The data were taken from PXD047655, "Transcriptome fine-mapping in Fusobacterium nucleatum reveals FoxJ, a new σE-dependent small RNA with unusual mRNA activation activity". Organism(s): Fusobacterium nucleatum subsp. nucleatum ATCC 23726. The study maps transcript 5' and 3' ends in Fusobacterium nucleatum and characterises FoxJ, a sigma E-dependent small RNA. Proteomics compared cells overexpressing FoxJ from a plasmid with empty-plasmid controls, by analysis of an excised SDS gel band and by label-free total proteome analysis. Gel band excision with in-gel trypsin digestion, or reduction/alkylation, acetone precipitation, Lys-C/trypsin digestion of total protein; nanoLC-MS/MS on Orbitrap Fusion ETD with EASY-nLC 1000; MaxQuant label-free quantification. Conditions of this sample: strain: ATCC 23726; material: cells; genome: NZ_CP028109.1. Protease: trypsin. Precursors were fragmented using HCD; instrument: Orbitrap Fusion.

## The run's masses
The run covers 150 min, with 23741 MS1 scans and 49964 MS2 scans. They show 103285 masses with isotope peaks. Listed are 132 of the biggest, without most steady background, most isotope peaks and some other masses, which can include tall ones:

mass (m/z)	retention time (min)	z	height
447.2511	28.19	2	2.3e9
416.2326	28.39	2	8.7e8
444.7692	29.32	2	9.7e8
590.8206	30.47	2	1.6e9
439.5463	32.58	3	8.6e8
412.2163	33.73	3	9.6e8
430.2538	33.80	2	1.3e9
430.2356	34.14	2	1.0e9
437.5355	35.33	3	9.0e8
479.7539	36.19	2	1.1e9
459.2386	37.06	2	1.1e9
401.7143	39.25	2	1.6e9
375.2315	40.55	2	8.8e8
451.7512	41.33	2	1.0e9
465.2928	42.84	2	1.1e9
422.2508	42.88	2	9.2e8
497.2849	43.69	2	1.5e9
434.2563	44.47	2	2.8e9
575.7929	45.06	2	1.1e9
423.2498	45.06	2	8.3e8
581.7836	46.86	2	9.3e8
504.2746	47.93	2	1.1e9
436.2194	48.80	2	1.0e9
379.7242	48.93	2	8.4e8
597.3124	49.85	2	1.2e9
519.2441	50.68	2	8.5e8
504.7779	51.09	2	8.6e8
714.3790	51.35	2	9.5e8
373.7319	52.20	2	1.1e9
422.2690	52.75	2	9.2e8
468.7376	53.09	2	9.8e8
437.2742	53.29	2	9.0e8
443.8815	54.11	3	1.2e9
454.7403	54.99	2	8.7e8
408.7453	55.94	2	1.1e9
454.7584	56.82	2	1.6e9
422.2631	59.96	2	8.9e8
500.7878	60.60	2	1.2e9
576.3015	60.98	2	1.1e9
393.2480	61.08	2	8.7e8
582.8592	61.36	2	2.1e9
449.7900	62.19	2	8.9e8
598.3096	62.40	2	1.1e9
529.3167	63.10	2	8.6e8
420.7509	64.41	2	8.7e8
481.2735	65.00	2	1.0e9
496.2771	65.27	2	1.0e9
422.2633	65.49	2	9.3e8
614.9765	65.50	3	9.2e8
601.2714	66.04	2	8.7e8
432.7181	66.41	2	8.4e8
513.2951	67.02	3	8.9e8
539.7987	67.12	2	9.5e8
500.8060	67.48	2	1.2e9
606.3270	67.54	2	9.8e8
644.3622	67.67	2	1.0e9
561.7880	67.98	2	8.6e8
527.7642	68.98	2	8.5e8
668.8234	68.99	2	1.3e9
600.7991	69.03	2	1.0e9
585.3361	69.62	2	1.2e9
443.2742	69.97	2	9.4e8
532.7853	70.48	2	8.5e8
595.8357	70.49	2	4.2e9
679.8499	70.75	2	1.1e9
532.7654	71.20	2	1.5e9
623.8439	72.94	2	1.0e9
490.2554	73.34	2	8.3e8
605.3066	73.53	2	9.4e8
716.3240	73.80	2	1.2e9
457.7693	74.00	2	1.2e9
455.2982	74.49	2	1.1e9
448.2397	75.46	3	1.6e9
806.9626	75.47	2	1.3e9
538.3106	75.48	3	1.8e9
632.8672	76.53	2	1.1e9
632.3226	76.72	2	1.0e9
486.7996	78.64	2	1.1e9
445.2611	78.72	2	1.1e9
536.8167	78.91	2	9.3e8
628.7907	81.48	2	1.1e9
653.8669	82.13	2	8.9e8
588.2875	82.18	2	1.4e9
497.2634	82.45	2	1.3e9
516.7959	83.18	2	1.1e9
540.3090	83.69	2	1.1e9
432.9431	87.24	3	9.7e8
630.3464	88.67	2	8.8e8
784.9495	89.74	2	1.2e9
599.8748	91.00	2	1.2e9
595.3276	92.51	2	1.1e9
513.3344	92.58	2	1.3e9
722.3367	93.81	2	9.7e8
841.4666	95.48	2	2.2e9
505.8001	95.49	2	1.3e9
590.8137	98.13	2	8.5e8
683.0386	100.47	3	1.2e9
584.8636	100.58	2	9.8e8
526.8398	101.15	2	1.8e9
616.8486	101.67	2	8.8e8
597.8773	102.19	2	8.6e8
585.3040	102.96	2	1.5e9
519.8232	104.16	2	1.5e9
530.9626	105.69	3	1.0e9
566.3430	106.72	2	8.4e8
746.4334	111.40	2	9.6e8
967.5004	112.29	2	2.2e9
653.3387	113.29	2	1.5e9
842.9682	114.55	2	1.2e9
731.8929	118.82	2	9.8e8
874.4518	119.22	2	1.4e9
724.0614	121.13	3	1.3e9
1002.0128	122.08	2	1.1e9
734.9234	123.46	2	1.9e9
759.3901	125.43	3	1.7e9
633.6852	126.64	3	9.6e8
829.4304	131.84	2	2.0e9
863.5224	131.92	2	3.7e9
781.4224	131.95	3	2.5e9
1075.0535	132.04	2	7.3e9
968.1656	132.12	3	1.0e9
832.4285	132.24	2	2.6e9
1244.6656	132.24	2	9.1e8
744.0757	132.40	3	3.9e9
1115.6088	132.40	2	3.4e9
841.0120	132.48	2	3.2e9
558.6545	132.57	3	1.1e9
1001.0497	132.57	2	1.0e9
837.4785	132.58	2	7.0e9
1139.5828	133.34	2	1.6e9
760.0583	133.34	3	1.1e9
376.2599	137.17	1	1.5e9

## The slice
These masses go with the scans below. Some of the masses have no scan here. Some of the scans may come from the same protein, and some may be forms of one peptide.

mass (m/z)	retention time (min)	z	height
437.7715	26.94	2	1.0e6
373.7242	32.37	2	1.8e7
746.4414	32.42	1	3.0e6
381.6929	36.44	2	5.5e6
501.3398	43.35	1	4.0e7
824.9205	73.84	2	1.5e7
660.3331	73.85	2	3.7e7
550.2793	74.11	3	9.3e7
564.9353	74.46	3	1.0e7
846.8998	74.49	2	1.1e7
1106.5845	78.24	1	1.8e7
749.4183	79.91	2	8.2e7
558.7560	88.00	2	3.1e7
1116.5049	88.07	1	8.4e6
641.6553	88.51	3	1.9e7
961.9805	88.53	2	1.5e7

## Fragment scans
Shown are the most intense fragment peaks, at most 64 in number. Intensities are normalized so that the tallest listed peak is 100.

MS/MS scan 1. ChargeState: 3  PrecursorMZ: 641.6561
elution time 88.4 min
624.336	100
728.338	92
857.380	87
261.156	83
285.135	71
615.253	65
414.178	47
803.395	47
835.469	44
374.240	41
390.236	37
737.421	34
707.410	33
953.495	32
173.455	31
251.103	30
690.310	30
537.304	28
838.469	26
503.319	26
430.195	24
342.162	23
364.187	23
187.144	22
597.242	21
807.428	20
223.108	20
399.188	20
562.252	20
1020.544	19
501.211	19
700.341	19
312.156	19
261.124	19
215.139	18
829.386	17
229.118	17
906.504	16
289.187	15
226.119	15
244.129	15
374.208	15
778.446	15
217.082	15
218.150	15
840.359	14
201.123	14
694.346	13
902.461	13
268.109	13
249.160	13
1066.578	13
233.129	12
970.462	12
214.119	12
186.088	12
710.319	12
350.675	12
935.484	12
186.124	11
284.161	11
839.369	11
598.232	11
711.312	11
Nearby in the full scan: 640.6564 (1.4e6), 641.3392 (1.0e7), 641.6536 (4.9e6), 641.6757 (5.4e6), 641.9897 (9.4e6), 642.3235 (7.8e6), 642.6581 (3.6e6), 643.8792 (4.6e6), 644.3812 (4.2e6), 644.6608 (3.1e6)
Suggested sequence: FHESNLELDTISYINK 99%
From: Ribonuclease H1 N-terminal domain-containing protein (HMPREF0397_0074, D5RA39)
Fragment annotation:
624.336	100 y5
728.338	92 b6
857.380	87 b7
261.156	83 y2
285.135	71 b2
615.253	65 b5
414.178	47 b3
803.395	47 ?
835.469	44 ?
374.240	41 y3
390.236	37 ?
737.421	34 y6
707.410	33 ?
953.495	32 y8
173.455	31 ?
251.103	30 internal SY
690.310	30 ?
537.304	28 y4
838.469	26 y7
503.319	26 ?
430.195	24 ?
342.162	23 ?
364.187	23 internal ISY
187.144	22 internal TI-CO
597.242	21 b5-H2O
807.428	20 ?
223.108	20 internal SY-CO
399.188	20 ?
562.252	20 ?
1020.544	19 ?
501.211	19 b4
700.341	19 a6
312.156	19 ?
261.124	19 ?
215.139	18 internal TI
829.386	17 a7
229.118	17 internal LD
906.504	16 ?
289.187	15 ?
226.119	15 ?
244.129	15 y2-NH3
374.208	15 ?
778.446	15 ?
217.082	15 internal ES
218.150	15 ?
840.359	14 b7-NH3
201.123	14 internal IS
694.346	13 ?
902.461	13 ?
268.109	13 ?
249.160	13 ?
1066.578	13 y9
233.129	12 ?
970.462	12 b8
214.119	12 ?
186.088	12 ?
710.319	12 ?
350.675	12 ?
935.484	12 y8-H2O
186.124	11 ?
284.161	11 ?
839.369	11 b7-H2O
598.232	11 b5-NH3
711.312	11 b6-NH3
Likely interfering peptide: GKEDPYLVNAGAGFITAAK (3+, m/z 641.34): b2 186.124, y2 218.150, y3 289.187, y4 390.236, b4 430.195, y5 503.319, b6 690.310, y7 707.410, y8 778.446, b7 803.395, y9 835.469, b8 902.461, y10 906.504, y11 1020.544

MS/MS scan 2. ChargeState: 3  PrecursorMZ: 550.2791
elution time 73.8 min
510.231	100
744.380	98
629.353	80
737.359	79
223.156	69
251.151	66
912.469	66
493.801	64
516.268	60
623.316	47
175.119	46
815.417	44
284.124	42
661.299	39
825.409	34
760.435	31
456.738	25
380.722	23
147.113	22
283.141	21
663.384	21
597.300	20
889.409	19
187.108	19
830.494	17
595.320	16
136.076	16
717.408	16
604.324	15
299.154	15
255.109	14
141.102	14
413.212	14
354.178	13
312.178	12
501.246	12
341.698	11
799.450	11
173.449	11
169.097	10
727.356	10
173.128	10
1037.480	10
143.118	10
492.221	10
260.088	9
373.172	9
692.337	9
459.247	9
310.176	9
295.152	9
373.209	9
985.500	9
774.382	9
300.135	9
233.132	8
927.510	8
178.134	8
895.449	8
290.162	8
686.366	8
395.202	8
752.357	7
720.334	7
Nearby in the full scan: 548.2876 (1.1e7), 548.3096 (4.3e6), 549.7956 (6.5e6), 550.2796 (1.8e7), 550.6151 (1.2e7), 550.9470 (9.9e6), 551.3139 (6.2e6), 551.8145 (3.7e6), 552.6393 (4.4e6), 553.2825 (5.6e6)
Suggested sequence: HISGDINPADLGFHR 99%
From: Ribonuclease H1 N-terminal domain-containing protein (HMPREF0397_0074, D5RA39)
Fragment annotation:
510.231	100 b5
744.380	98 y6
629.353	80 y5
737.359	79 b7
223.156	69 a2
251.151	66 b2
912.469	66 y8
493.801	64 ?
516.268	60 y4
623.316	47 b6
175.119	46 y1
815.417	44 y7
284.124	42 internal PAD
661.299	39 ?
825.409	34 ?
760.435	31 ?
456.738	25 y8^2
380.722	23 ?
147.113	22 ?
283.141	21 internal NPA
663.384	21 ?
597.300	20 ?
889.409	19 ?
187.108	19 ?
830.494	17 ?
595.320	16 a6
136.076	16 ?
717.408	16 ?
604.324	15 ?
299.154	15 ?
255.109	14 ?
141.102	14 internal PA-CO
413.212	14 ?
354.178	13 ?
312.178	12 y2
501.246	12 ?
341.698	11 ?
799.450	11 ?
173.449	11 ?
169.097	10 internal PA
727.356	10 y6-NH3
173.128	10 ?
1037.480	10 ?
143.118	10 ?
492.221	10 b5-H2O
260.088	9 internal SGD
373.172	9 internal ISGD
692.337	9 ?
459.247	9 y3
310.176	9 ?
295.152	9 y2-NH3
373.209	9 ?
985.500	9 ?
774.382	9 ?
300.135	9 ?
233.132	8 ?
927.510	8 ?
178.134	8 ?
895.449	8 y8-NH3
290.162	8 ?
686.366	8 ?
395.202	8 b4
752.357	7 ?
720.334	7 b7-NH3

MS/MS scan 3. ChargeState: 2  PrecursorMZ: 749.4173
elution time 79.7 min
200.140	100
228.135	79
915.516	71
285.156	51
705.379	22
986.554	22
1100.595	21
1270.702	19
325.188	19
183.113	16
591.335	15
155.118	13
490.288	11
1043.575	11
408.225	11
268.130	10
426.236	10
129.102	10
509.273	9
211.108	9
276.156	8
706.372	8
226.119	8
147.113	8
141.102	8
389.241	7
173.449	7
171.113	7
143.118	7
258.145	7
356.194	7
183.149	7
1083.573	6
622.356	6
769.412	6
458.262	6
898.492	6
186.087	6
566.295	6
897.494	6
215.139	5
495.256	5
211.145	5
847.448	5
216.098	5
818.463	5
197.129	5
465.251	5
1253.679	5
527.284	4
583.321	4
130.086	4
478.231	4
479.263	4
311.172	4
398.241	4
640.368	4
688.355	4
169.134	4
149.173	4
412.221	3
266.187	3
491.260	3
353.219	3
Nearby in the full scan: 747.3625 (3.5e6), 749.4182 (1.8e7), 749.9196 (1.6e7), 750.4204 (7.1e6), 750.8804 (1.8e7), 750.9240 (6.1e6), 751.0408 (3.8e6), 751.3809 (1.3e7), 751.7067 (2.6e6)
Suggested sequence: NIGLNAPINTTLEK 99%
From: Ribonuclease H1 N-terminal domain-containing protein (HMPREF0397_0074, D5RA39)
Fragment annotation:
200.140	100 a2
228.135	79 b2
915.516	71 y8
285.156	51 b3
705.379	22 y6
986.554	22 y9
1100.595	21 y10
1270.702	19 y12
325.188	19 internal PIN
183.113	16 ?
591.335	15 y5
155.118	13 ?
490.288	11 y4
1043.575	11 ?
408.225	11 ?
268.130	10 b3-NH3
426.236	10 internal PINT
129.102	10 y1-H2O
509.273	9 ?
211.108	9 b2-NH3
276.156	8 y2
706.372	8 ?
226.119	8 ?
147.113	8 y1
141.102	8 ?
389.241	7 y3
173.449	7 ?
171.113	7 internal IG
143.118	7 internal IG-CO
258.145	7 y2-H2O
356.194	7 internal GLNA
183.149	7 internal PI-CO
1083.573	6 y10-NH3
622.356	6 ?
769.412	6 ?
458.262	6 y8^2
898.492	6 y8-NH3
186.087	6 internal NA
566.295	6 b6-NH3
897.494	6 ?
215.139	5 internal TL
495.256	5 b5-NH3
211.145	5 internal PI
847.448	5 ?
216.098	5 internal NT
818.463	5 y7
197.129	5 internal TL-H2O
465.251	5 ?
1253.679	5 y12-NH3
527.284	4 internal PINTT
583.321	4 b6
130.086	4 y1-NH3
478.231	4 ?
479.263	4 ?
311.172	4 ?
398.241	4 b4
640.368	4 internal PINTTL
688.355	4 y6-NH3
169.134	4 ?
149.173	4 ?
412.221	3 ?
266.187	3 ?
491.260	3 ?
353.219	3 ?

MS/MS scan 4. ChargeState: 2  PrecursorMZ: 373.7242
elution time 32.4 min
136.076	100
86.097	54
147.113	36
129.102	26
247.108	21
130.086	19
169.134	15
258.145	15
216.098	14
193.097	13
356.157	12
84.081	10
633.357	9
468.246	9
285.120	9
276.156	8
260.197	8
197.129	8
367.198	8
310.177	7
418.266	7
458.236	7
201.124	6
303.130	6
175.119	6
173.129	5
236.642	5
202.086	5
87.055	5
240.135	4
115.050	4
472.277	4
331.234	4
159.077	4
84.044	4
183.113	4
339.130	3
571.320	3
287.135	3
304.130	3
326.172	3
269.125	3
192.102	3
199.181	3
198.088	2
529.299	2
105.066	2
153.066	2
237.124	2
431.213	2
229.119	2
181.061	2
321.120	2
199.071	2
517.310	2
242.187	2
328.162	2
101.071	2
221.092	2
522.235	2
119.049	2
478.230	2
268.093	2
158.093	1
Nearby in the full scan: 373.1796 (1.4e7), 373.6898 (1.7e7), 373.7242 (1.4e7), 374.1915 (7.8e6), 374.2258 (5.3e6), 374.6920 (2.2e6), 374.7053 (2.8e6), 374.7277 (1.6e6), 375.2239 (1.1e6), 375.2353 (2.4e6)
Suggested sequence: ISQSALK 95%
From: Ribonuclease H1 N-terminal domain-containing protein (HMPREF0397_0074, D5RA39)
Fragment annotation:
136.076	100 ?
86.097	54 imm(L/I)
147.113	36 y1
129.102	26 y1-H2O
247.108	21 ?
130.086	19 y1-NH3
169.134	15 ?
258.145	15 ?
216.098	14 ?
193.097	13 ?
356.157	12 ?
84.081	10 imm(K-NH3)
633.357	9 y6
468.246	9 ?
285.120	9 internal SQS-H2O
276.156	8 ?
260.197	8 y2
197.129	8 ?
367.198	8 ?
310.177	7 ?
418.266	7 y4
458.236	7 ?
201.124	6 b2
303.130	6 internal SQS
175.119	6 ?
173.129	5 a2
236.642	5 ?
202.086	5 ?
87.055	5 ?
240.135	4 ?
115.050	4 ?
472.277	4 ?
331.234	4 y3
159.077	4 ?
84.044	4 imm(Q-NH3)
183.113	4 b2-H2O
339.130	3 ?
571.320	3 ?
287.135	3 internal QSA
304.130	3 ?
326.172	3 ?
269.125	3 internal QSA-H2O
192.102	3 ?
199.181	3 ?
198.088	2 ?
529.299	2 y5-NH3
105.066	2 ?
153.066	2 ?
237.124	2 ?
431.213	2 ?
229.119	2 ?
181.061	2 ?
321.120	2 ?
199.071	2 ?
517.310	2 ?
242.187	2 y2-H2O
328.162	2 ?
101.071	2 imm(Q)
221.092	2 ?
522.235	2 ?
119.049	2 ?
478.230	2 ?
268.093	2 ?
158.093	1 ?

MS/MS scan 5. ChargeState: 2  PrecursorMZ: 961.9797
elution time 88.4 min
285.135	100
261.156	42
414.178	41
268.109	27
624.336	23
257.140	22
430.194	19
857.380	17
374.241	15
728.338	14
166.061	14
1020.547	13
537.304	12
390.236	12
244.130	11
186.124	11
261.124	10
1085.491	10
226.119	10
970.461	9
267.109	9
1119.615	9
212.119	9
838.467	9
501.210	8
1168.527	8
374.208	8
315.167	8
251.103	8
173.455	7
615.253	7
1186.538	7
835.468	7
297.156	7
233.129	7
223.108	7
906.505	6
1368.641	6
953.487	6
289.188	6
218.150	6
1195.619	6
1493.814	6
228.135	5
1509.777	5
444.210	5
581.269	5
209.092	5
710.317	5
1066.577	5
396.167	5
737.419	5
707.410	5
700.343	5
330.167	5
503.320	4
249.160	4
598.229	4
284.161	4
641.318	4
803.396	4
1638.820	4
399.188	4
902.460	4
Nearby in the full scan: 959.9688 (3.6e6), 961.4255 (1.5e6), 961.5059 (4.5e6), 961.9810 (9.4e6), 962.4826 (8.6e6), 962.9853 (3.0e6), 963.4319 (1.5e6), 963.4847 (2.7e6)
The same neutral mass as scan 1, in a different charge state and at about the same time. Recurring here: that scan's y2, y3, y4, y5, y6, y7, y8 and y9.
Suggested sequence: FHESNLELDTISYINK 99%
From: Ribonuclease H1 N-terminal domain-containing protein (HMPREF0397_0074, D5RA39)
Fragment annotation:
285.135	100 b2
261.156	42 y2
414.178	41 b3
268.109	27 ?
624.336	23 y5
257.140	22 a2
430.194	19 ?
857.380	17 b7
374.241	15 y3
728.338	14 b6
166.061	14 ?
1020.547	13 ?
537.304	12 y4
390.236	12 ?
244.130	11 y2-NH3
186.124	11 ?
261.124	10 ?
1085.491	10 b9
226.119	10 ?
970.461	9 b8
267.109	9 internal HE
1119.615	9 ?
212.119	9 ?
838.467	9 y7
501.210	8 b4
1168.527	8 b10-H2O
374.208	8 ?
315.167	8 ?
251.103	8 internal SY
173.455	7 ?
615.253	7 b5
1186.538	7 b10
835.468	7 ?
297.156	7 ?
233.129	7 ?
223.108	7 internal SY-CO
906.505	6 ?
1368.641	6 b12-H2O
953.487	6 y8
289.188	6 ?
218.150	6 ?
1195.619	6 y10
1493.814	6 ?
228.135	5 internal NL
1509.777	5 y13
444.210	5 internal ESNL
581.269	5 ?
209.092	5 ?
710.317	5 ?
1066.577	5 y9
396.167	5 b3-H2O
737.419	5 y6
707.410	5 ?
700.343	5 a6
330.167	5 internal LDT
503.320	4 ?
249.160	4 ?
598.229	4 b5-NH3
284.161	4 ?
641.318	4 ?
803.396	4 ?
1638.820	4 y14
399.188	4 ?
902.460	4 ?
Likely interfering peptide: GKEDPYLVNAGAGFITAAK (2+, m/z 961.50): b2 186.124, y2 218.150, y3 289.188, b3 315.167, y4 390.236, b4 430.194, y5 503.320, y7 707.410, b7 803.396, y9 835.468, b8 902.460, y10 906.505, y11 1020.547, y12 1119.615

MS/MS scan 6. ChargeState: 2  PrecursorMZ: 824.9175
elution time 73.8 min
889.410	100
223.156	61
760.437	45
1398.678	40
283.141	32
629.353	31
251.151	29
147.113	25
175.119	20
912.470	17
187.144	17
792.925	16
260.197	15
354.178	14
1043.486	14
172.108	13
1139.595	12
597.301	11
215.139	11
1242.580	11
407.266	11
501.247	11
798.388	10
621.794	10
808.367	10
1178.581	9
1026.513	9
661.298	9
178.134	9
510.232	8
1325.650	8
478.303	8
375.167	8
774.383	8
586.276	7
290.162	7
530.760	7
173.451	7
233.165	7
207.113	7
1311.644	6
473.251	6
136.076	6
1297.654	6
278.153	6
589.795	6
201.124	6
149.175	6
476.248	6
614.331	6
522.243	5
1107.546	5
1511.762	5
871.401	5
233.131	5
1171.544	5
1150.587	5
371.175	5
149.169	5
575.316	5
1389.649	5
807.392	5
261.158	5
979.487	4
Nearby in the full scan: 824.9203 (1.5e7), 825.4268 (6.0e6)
Same neutral mass as scan 2, at another charge and at about the same time. The peaks in common include scan 2's b2, b5, y1, y5 and y8.
Suggested sequence: HISGDINPADLGFHR 95%
From: Ribonuclease H1 N-terminal domain-containing protein (HMPREF0397_0074, D5RA39)
Fragment annotation:
889.410	100 ?
223.156	61 a2
760.437	45 ?
1398.678	40 y13
283.141	32 internal NPA
629.353	31 y5
251.151	29 b2
147.113	25 ?
175.119	20 y1
912.470	17 y8
187.144	17 ?
792.925	16 ?
260.197	15 ?
354.178	14 ?
1043.486	14 ?
172.108	13 ?
1139.595	12 y10
597.301	11 ?
215.139	11 ?
1242.580	11 ?
407.266	11 ?
501.247	11 ?
798.388	10 y7-NH3
621.794	10 ?
808.367	10 ?
1178.581	9 ?
1026.513	9 y9
661.298	9 ?
178.134	9 ?
510.232	8 b5
1325.650	8 ?
478.303	8 ?
375.167	8 ?
774.383	8 ?
586.276	7 ?
290.162	7 ?
530.760	7 ?
173.451	7 ?
233.165	7 ?
207.113	7 ?
1311.644	6 y12
473.251	6 ?
136.076	6 ?
1297.654	6 ?
278.153	6 ?
589.795	6 ?
201.124	6 ?
149.175	6 ?
476.248	6 ?
614.331	6 ?
522.243	5 ?
1107.546	5 ?
1511.762	5 y14
871.401	5 ?
233.131	5 ?
1171.544	5 ?
1150.587	5 ?
371.175	5 ?
149.169	5 ?
575.316	5 ?
1389.649	5 ?
807.392	5 ?
261.158	5 ?
979.487	4 ?
Likely interfering peptide: M(+15.99)IREDIDPGQAFIK (2+, m/z 824.92): y1 147.113, y2 260.197, y3 407.266, y4 478.303, b5 661.298, y7 760.437, b6 774.383, b7 889.410, b9 1043.486, b10 1171.544, b11 1242.580, b12 1389.649

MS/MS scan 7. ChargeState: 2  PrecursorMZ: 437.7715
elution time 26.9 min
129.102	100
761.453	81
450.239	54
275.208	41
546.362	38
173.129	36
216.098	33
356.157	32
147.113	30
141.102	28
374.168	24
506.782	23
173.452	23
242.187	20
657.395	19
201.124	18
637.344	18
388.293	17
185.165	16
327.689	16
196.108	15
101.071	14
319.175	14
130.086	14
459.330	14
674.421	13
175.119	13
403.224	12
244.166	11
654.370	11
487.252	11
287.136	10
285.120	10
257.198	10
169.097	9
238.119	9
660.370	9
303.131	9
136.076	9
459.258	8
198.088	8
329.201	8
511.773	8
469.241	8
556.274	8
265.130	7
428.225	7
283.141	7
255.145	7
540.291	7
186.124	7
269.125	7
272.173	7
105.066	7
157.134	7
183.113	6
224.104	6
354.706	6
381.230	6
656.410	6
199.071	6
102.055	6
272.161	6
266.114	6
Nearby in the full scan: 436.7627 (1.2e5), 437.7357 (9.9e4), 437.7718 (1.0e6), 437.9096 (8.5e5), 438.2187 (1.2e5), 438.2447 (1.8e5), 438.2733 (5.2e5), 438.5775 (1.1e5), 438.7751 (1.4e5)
Compared with scan 4, this peptide measures about 128.09 Da heavier. Shared peaks include that scan's b2 and y1. Shifted by that mass: scan 4's y2 to 388.293 (y3 here), y3 to 459.330 (y4 here), y4 to 546.362 (y5 here), y6 to 761.453 (y7 here).
Suggested sequence: ISQSALKK 99%
From: Ribonuclease H1 N-terminal domain-containing protein (HMPREF0397_0074, D5RA39)
Fragment annotation:
129.102	100 y1-H2O
761.453	81 y7
450.239	54 ?
275.208	41 y2
546.362	38 y5
173.129	36 a2
216.098	33 ?
356.157	32 ?
147.113	30 y1
141.102	28 ?
374.168	24 internal SQSA
506.782	23 ?
173.452	23 ?
242.187	20 ?
657.395	19 y6-NH3
201.124	18 b2
637.344	18 ?
388.293	17 y3
185.165	16 ?
327.689	16 ?
196.108	15 ?
101.071	14 imm(Q)
319.175	14 ?
130.086	14 y1-NH3
459.330	14 y4
674.421	13 y6
175.119	13 ?
403.224	12 ?
244.166	11 ?
654.370	11 ?
487.252	11 b5
287.136	10 internal QSA
285.120	10 internal SQS-H2O
257.198	10 y2-H2O
169.097	9 ?
238.119	9 ?
660.370	9 ?
303.131	9 internal SQS
136.076	9 ?
459.258	8 a5
198.088	8 ?
329.201	8 y6-NH3^2
511.773	8 ?
469.241	8 b5-H2O
556.274	8 ?
265.130	7 ?
428.225	7 ?
283.141	7 ?
255.145	7 ?
540.291	7 ?
186.124	7 ?
269.125	7 internal QSA-H2O
272.173	7 ?
105.066	7 ?
157.134	7 ?
183.113	6 b2-H2O
224.104	6 ?
354.706	6 ?
381.230	6 y7^2
656.410	6 y6-H2O
199.071	6 ?
102.055	6 ?
272.161	6 internal SAL
266.114	6 ?

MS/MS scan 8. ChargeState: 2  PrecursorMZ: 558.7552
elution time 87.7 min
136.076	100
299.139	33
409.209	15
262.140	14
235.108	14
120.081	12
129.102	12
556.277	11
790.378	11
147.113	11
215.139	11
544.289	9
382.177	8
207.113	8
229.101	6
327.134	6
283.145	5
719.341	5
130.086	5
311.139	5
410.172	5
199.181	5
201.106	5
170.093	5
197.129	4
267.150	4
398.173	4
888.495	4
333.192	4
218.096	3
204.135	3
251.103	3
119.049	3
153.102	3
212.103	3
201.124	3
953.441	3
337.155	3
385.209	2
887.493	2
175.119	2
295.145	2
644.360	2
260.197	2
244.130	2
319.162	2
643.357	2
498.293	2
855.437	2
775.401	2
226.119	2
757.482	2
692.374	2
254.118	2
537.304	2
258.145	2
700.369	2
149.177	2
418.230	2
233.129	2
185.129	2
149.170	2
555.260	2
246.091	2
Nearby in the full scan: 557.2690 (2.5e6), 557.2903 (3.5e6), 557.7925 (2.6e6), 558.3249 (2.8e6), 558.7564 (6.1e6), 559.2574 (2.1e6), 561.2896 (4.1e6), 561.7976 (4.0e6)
Suggested sequence: YYAYFFDK 99%
From: Ribonuclease H1 N-terminal domain-containing protein (HMPREF0397_0074, D5RA39)
Fragment annotation:
136.076	100 imm(Y)
299.139	33 a2
409.209	15 y3
262.140	14 y2
235.108	14 internal YA
120.081	12 imm(F)
129.102	12 y1-H2O
556.277	11 y4
790.378	11 y6
147.113	11 y1
215.139	11 ?
544.289	9 ?
382.177	8 internal AYF
207.113	8 internal YA-CO
229.101	6 ?
327.134	6 b2
283.145	5 internal YF-CO
719.341	5 y5
130.086	5 y1-NH3
311.139	5 internal YF
410.172	5 internal FFD
199.181	5 ?
201.106	5 ?
170.093	5 ?
197.129	4 ?
267.150	4 internal FF-CO
398.173	4 b3
888.495	4 ?
333.192	4 ?
218.096	3 ?
204.135	3 ?
251.103	3 ?
119.049	3 ?
153.102	3 ?
212.103	3 ?
201.124	3 ?
953.441	3 y7
337.155	3 ?
385.209	2 ?
887.493	2 ?
175.119	2 ?
295.145	2 internal FF
644.360	2 ?
260.197	2 ?
244.130	2 y2-H2O
319.162	2 ?
643.357	2 ?
498.293	2 ?
855.437	2 ?
775.401	2 ?
226.119	2 ?
757.482	2 ?
692.374	2 ?
254.118	2 ?
537.304	2 ?
258.145	2 ?
700.369	2 ?
149.177	2 ?
418.230	2 ?
233.129	2 ?
185.129	2 ?
149.170	2 ?
555.260	2 ?
246.091	2 ?

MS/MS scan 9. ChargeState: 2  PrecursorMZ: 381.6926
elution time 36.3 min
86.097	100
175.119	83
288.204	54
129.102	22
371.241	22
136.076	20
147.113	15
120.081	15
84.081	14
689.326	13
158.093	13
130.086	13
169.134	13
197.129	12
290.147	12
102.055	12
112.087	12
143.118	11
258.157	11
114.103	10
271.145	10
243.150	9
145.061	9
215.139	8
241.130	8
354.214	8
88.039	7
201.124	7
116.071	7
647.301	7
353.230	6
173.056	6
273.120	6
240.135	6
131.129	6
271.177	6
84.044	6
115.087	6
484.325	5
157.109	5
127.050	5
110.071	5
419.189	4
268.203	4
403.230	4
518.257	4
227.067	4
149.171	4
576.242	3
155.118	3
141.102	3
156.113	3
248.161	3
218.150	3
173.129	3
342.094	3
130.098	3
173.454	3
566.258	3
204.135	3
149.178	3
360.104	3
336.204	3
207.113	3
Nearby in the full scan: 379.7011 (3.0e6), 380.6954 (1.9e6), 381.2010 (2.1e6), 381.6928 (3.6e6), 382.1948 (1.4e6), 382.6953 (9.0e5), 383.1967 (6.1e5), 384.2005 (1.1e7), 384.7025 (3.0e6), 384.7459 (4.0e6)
Suggested sequence: unidentified

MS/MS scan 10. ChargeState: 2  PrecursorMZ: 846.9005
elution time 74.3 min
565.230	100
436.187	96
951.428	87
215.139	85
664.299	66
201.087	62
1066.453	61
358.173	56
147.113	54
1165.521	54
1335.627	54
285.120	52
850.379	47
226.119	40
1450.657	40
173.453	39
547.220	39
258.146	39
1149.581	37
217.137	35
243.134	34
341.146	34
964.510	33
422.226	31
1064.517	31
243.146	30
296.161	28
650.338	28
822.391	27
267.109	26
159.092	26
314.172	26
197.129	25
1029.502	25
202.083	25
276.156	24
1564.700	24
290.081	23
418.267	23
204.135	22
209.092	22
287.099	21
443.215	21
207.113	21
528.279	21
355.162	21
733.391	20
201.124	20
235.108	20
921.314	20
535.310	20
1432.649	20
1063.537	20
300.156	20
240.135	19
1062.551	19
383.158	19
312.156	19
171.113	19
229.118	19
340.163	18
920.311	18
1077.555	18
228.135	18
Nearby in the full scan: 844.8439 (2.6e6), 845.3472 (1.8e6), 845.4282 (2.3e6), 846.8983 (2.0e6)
Suggested sequence: KNN(+0.98)GIVDTWVEC(+57.02)EK 99%
From: Ribonuclease H1 N-terminal domain-containing protein (HMPREF0397_0074, D5RA39)
Fragment annotation:
565.230	100 y4
436.187	96 y3
951.428	87 y7
215.139	85 ?
664.299	66 y5
201.087	62 ?
1066.453	61 y8
358.173	56 b3
147.113	54 y1
1165.521	54 y9
1335.627	54 y11
285.120	52 ?
850.379	47 y6
226.119	40 b2-NH3
1450.657	40 y12
173.453	39 ?
547.220	39 y4-H2O
258.146	39 y2-H2O
1149.581	37 ?
217.137	35 ?
243.134	34 ?
341.146	34 b3-NH3
964.510	33 ?
422.226	31 ?
1064.517	31 ?
243.146	30 b2
296.161	28 ?
650.338	28 ?
822.391	27 ?
267.109	26 ?
159.092	26 imm(W)
314.172	26 ?
197.129	25 ?
1029.502	25 b9
202.083	25 ?
276.156	24 y2
1564.700	24 y13
290.081	23 internal EC(+57.02)
418.267	23 ?
204.135	22 ?
209.092	22 ?
287.099	21 internal NN(+0.98)G
443.215	21 ?
207.113	21 ?
528.279	21 b5
355.162	21 ?
733.391	20 ?
201.124	20 internal VE-CO
235.108	20 ?
921.314	20 ?
535.310	20 ?
1432.649	20 y12-H2O
1063.537	20 ?
300.156	20 ?
240.135	19 ?
1062.551	19 ?
383.158	19 ?
312.156	19 ?
171.113	19 internal GI
229.118	19 internal VE
340.163	18 b3-H2O
920.311	18 ?
1077.555	18 ?
228.135	18 ?

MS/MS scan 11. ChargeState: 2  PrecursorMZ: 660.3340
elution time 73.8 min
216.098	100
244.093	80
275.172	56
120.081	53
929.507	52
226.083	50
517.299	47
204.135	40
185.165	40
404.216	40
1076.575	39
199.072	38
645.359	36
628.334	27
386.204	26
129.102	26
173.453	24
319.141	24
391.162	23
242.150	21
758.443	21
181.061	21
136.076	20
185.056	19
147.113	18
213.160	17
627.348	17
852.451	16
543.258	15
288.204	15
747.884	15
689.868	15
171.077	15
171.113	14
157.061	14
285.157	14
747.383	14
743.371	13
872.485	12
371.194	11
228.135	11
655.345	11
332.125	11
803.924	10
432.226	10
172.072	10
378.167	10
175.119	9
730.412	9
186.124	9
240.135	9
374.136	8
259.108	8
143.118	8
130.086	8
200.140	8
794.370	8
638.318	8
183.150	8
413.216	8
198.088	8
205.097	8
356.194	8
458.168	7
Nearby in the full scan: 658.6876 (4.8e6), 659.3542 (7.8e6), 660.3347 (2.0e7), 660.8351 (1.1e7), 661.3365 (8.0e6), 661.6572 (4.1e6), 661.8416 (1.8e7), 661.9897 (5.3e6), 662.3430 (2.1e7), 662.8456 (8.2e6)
Suggested sequence: NEFGNIQLEAGK 99%
From: Ribonuclease H1 N-terminal domain-containing protein (HMPREF0397_0074, D5RA39)
Fragment annotation:
216.098	100 a2
244.093	80 b2
275.172	56 y3
120.081	53 imm(F)
929.507	52 y9
226.083	50 b2-H2O
517.299	47 y5
204.135	40 y2
185.165	40 ?
404.216	40 y4
1076.575	39 y10
199.072	38 ?
645.359	36 y6
628.334	27 y6-NH3
386.204	26 y4-H2O
129.102	26 y1-H2O
173.453	24 ?
319.141	24 internal FGN
391.162	23 b3
242.150	21 internal IQ
758.443	21 y7
181.061	21 ?
136.076	20 ?
185.056	19 ?
147.113	18 y1
213.160	17 ?
627.348	17 y6-H2O
852.451	16 ?
543.258	15 ?
288.204	15 ?
747.884	15 ?
689.868	15 ?
171.077	15 ?
171.113	14 ?
157.061	14 ?
285.157	14 internal GNI
747.383	14 ?
743.371	13 ?
872.485	12 y8
371.194	11 internal QLE
228.135	11 internal NI
655.345	11 ?
332.125	11 ?
803.924	10 ?
432.226	10 internal FGNI
172.072	10 internal GN
378.167	10 ?
175.119	9 ?
730.412	9 ?
186.124	9 y2-H2O
240.135	9 ?
374.136	8 b3-NH3
259.108	8 ?
143.118	8 ?
130.086	8 y1-NH3
200.140	8 internal NI-CO
794.370	8 ?
638.318	8 ?
183.150	8 ?
413.216	8 internal GNIQ
198.088	8 ?
205.097	8 internal FG
356.194	8 internal NIQ
458.168	7 ?

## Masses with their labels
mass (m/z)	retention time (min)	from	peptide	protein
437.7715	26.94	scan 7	ISQSALKK	Ribonuclease H1 N-terminal domain-containing protein (D5RA39)
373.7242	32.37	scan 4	ISQSALK	Ribonuclease H1 N-terminal domain-containing protein (D5RA39)
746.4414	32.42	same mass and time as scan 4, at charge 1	ISQSALK	Ribonuclease H1 N-terminal domain-containing protein (D5RA39)
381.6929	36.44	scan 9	unlabelled	-
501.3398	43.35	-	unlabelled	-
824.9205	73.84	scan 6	HISGDINPADLGFHR	Ribonuclease H1 N-terminal domain-containing protein (D5RA39)
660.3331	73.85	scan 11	NEFGNIQLEAGK	Ribonuclease H1 N-terminal domain-containing protein (D5RA39)
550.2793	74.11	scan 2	HISGDINPADLGFHR	Ribonuclease H1 N-terminal domain-containing protein (D5RA39)
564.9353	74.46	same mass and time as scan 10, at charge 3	KNN(+0.98)GIVDTWVEC(+57.02)EK	Ribonuclease H1 N-terminal domain-containing protein (D5RA39)
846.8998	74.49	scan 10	KNN(+0.98)GIVDTWVEC(+57.02)EK	Ribonuclease H1 N-terminal domain-containing protein (D5RA39)
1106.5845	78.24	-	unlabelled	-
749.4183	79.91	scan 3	NIGLNAPINTTLEK	Ribonuclease H1 N-terminal domain-containing protein (D5RA39)
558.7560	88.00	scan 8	YYAYFFDK	Ribonuclease H1 N-terminal domain-containing protein (D5RA39)
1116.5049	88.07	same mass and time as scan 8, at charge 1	YYAYFFDK	Ribonuclease H1 N-terminal domain-containing protein (D5RA39)
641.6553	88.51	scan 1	FHESNLELDTISYINK	Ribonuclease H1 N-terminal domain-containing protein (D5RA39)
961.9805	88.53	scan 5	FHESNLELDTISYINK	Ribonuclease H1 N-terminal domain-containing protein (D5RA39)

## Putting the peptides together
- Scans 1, 2, 3, 4, 5, 6, 7, 8, 10 and 11: 8 peptides of Ribonuclease H1 N-terminal domain-containing protein (HMPREF0397_0074, D5RA39). These scans cover residues 6-27, 58-71, 101-108, 118-129, 170-185 and 202-216 of its 216 residues.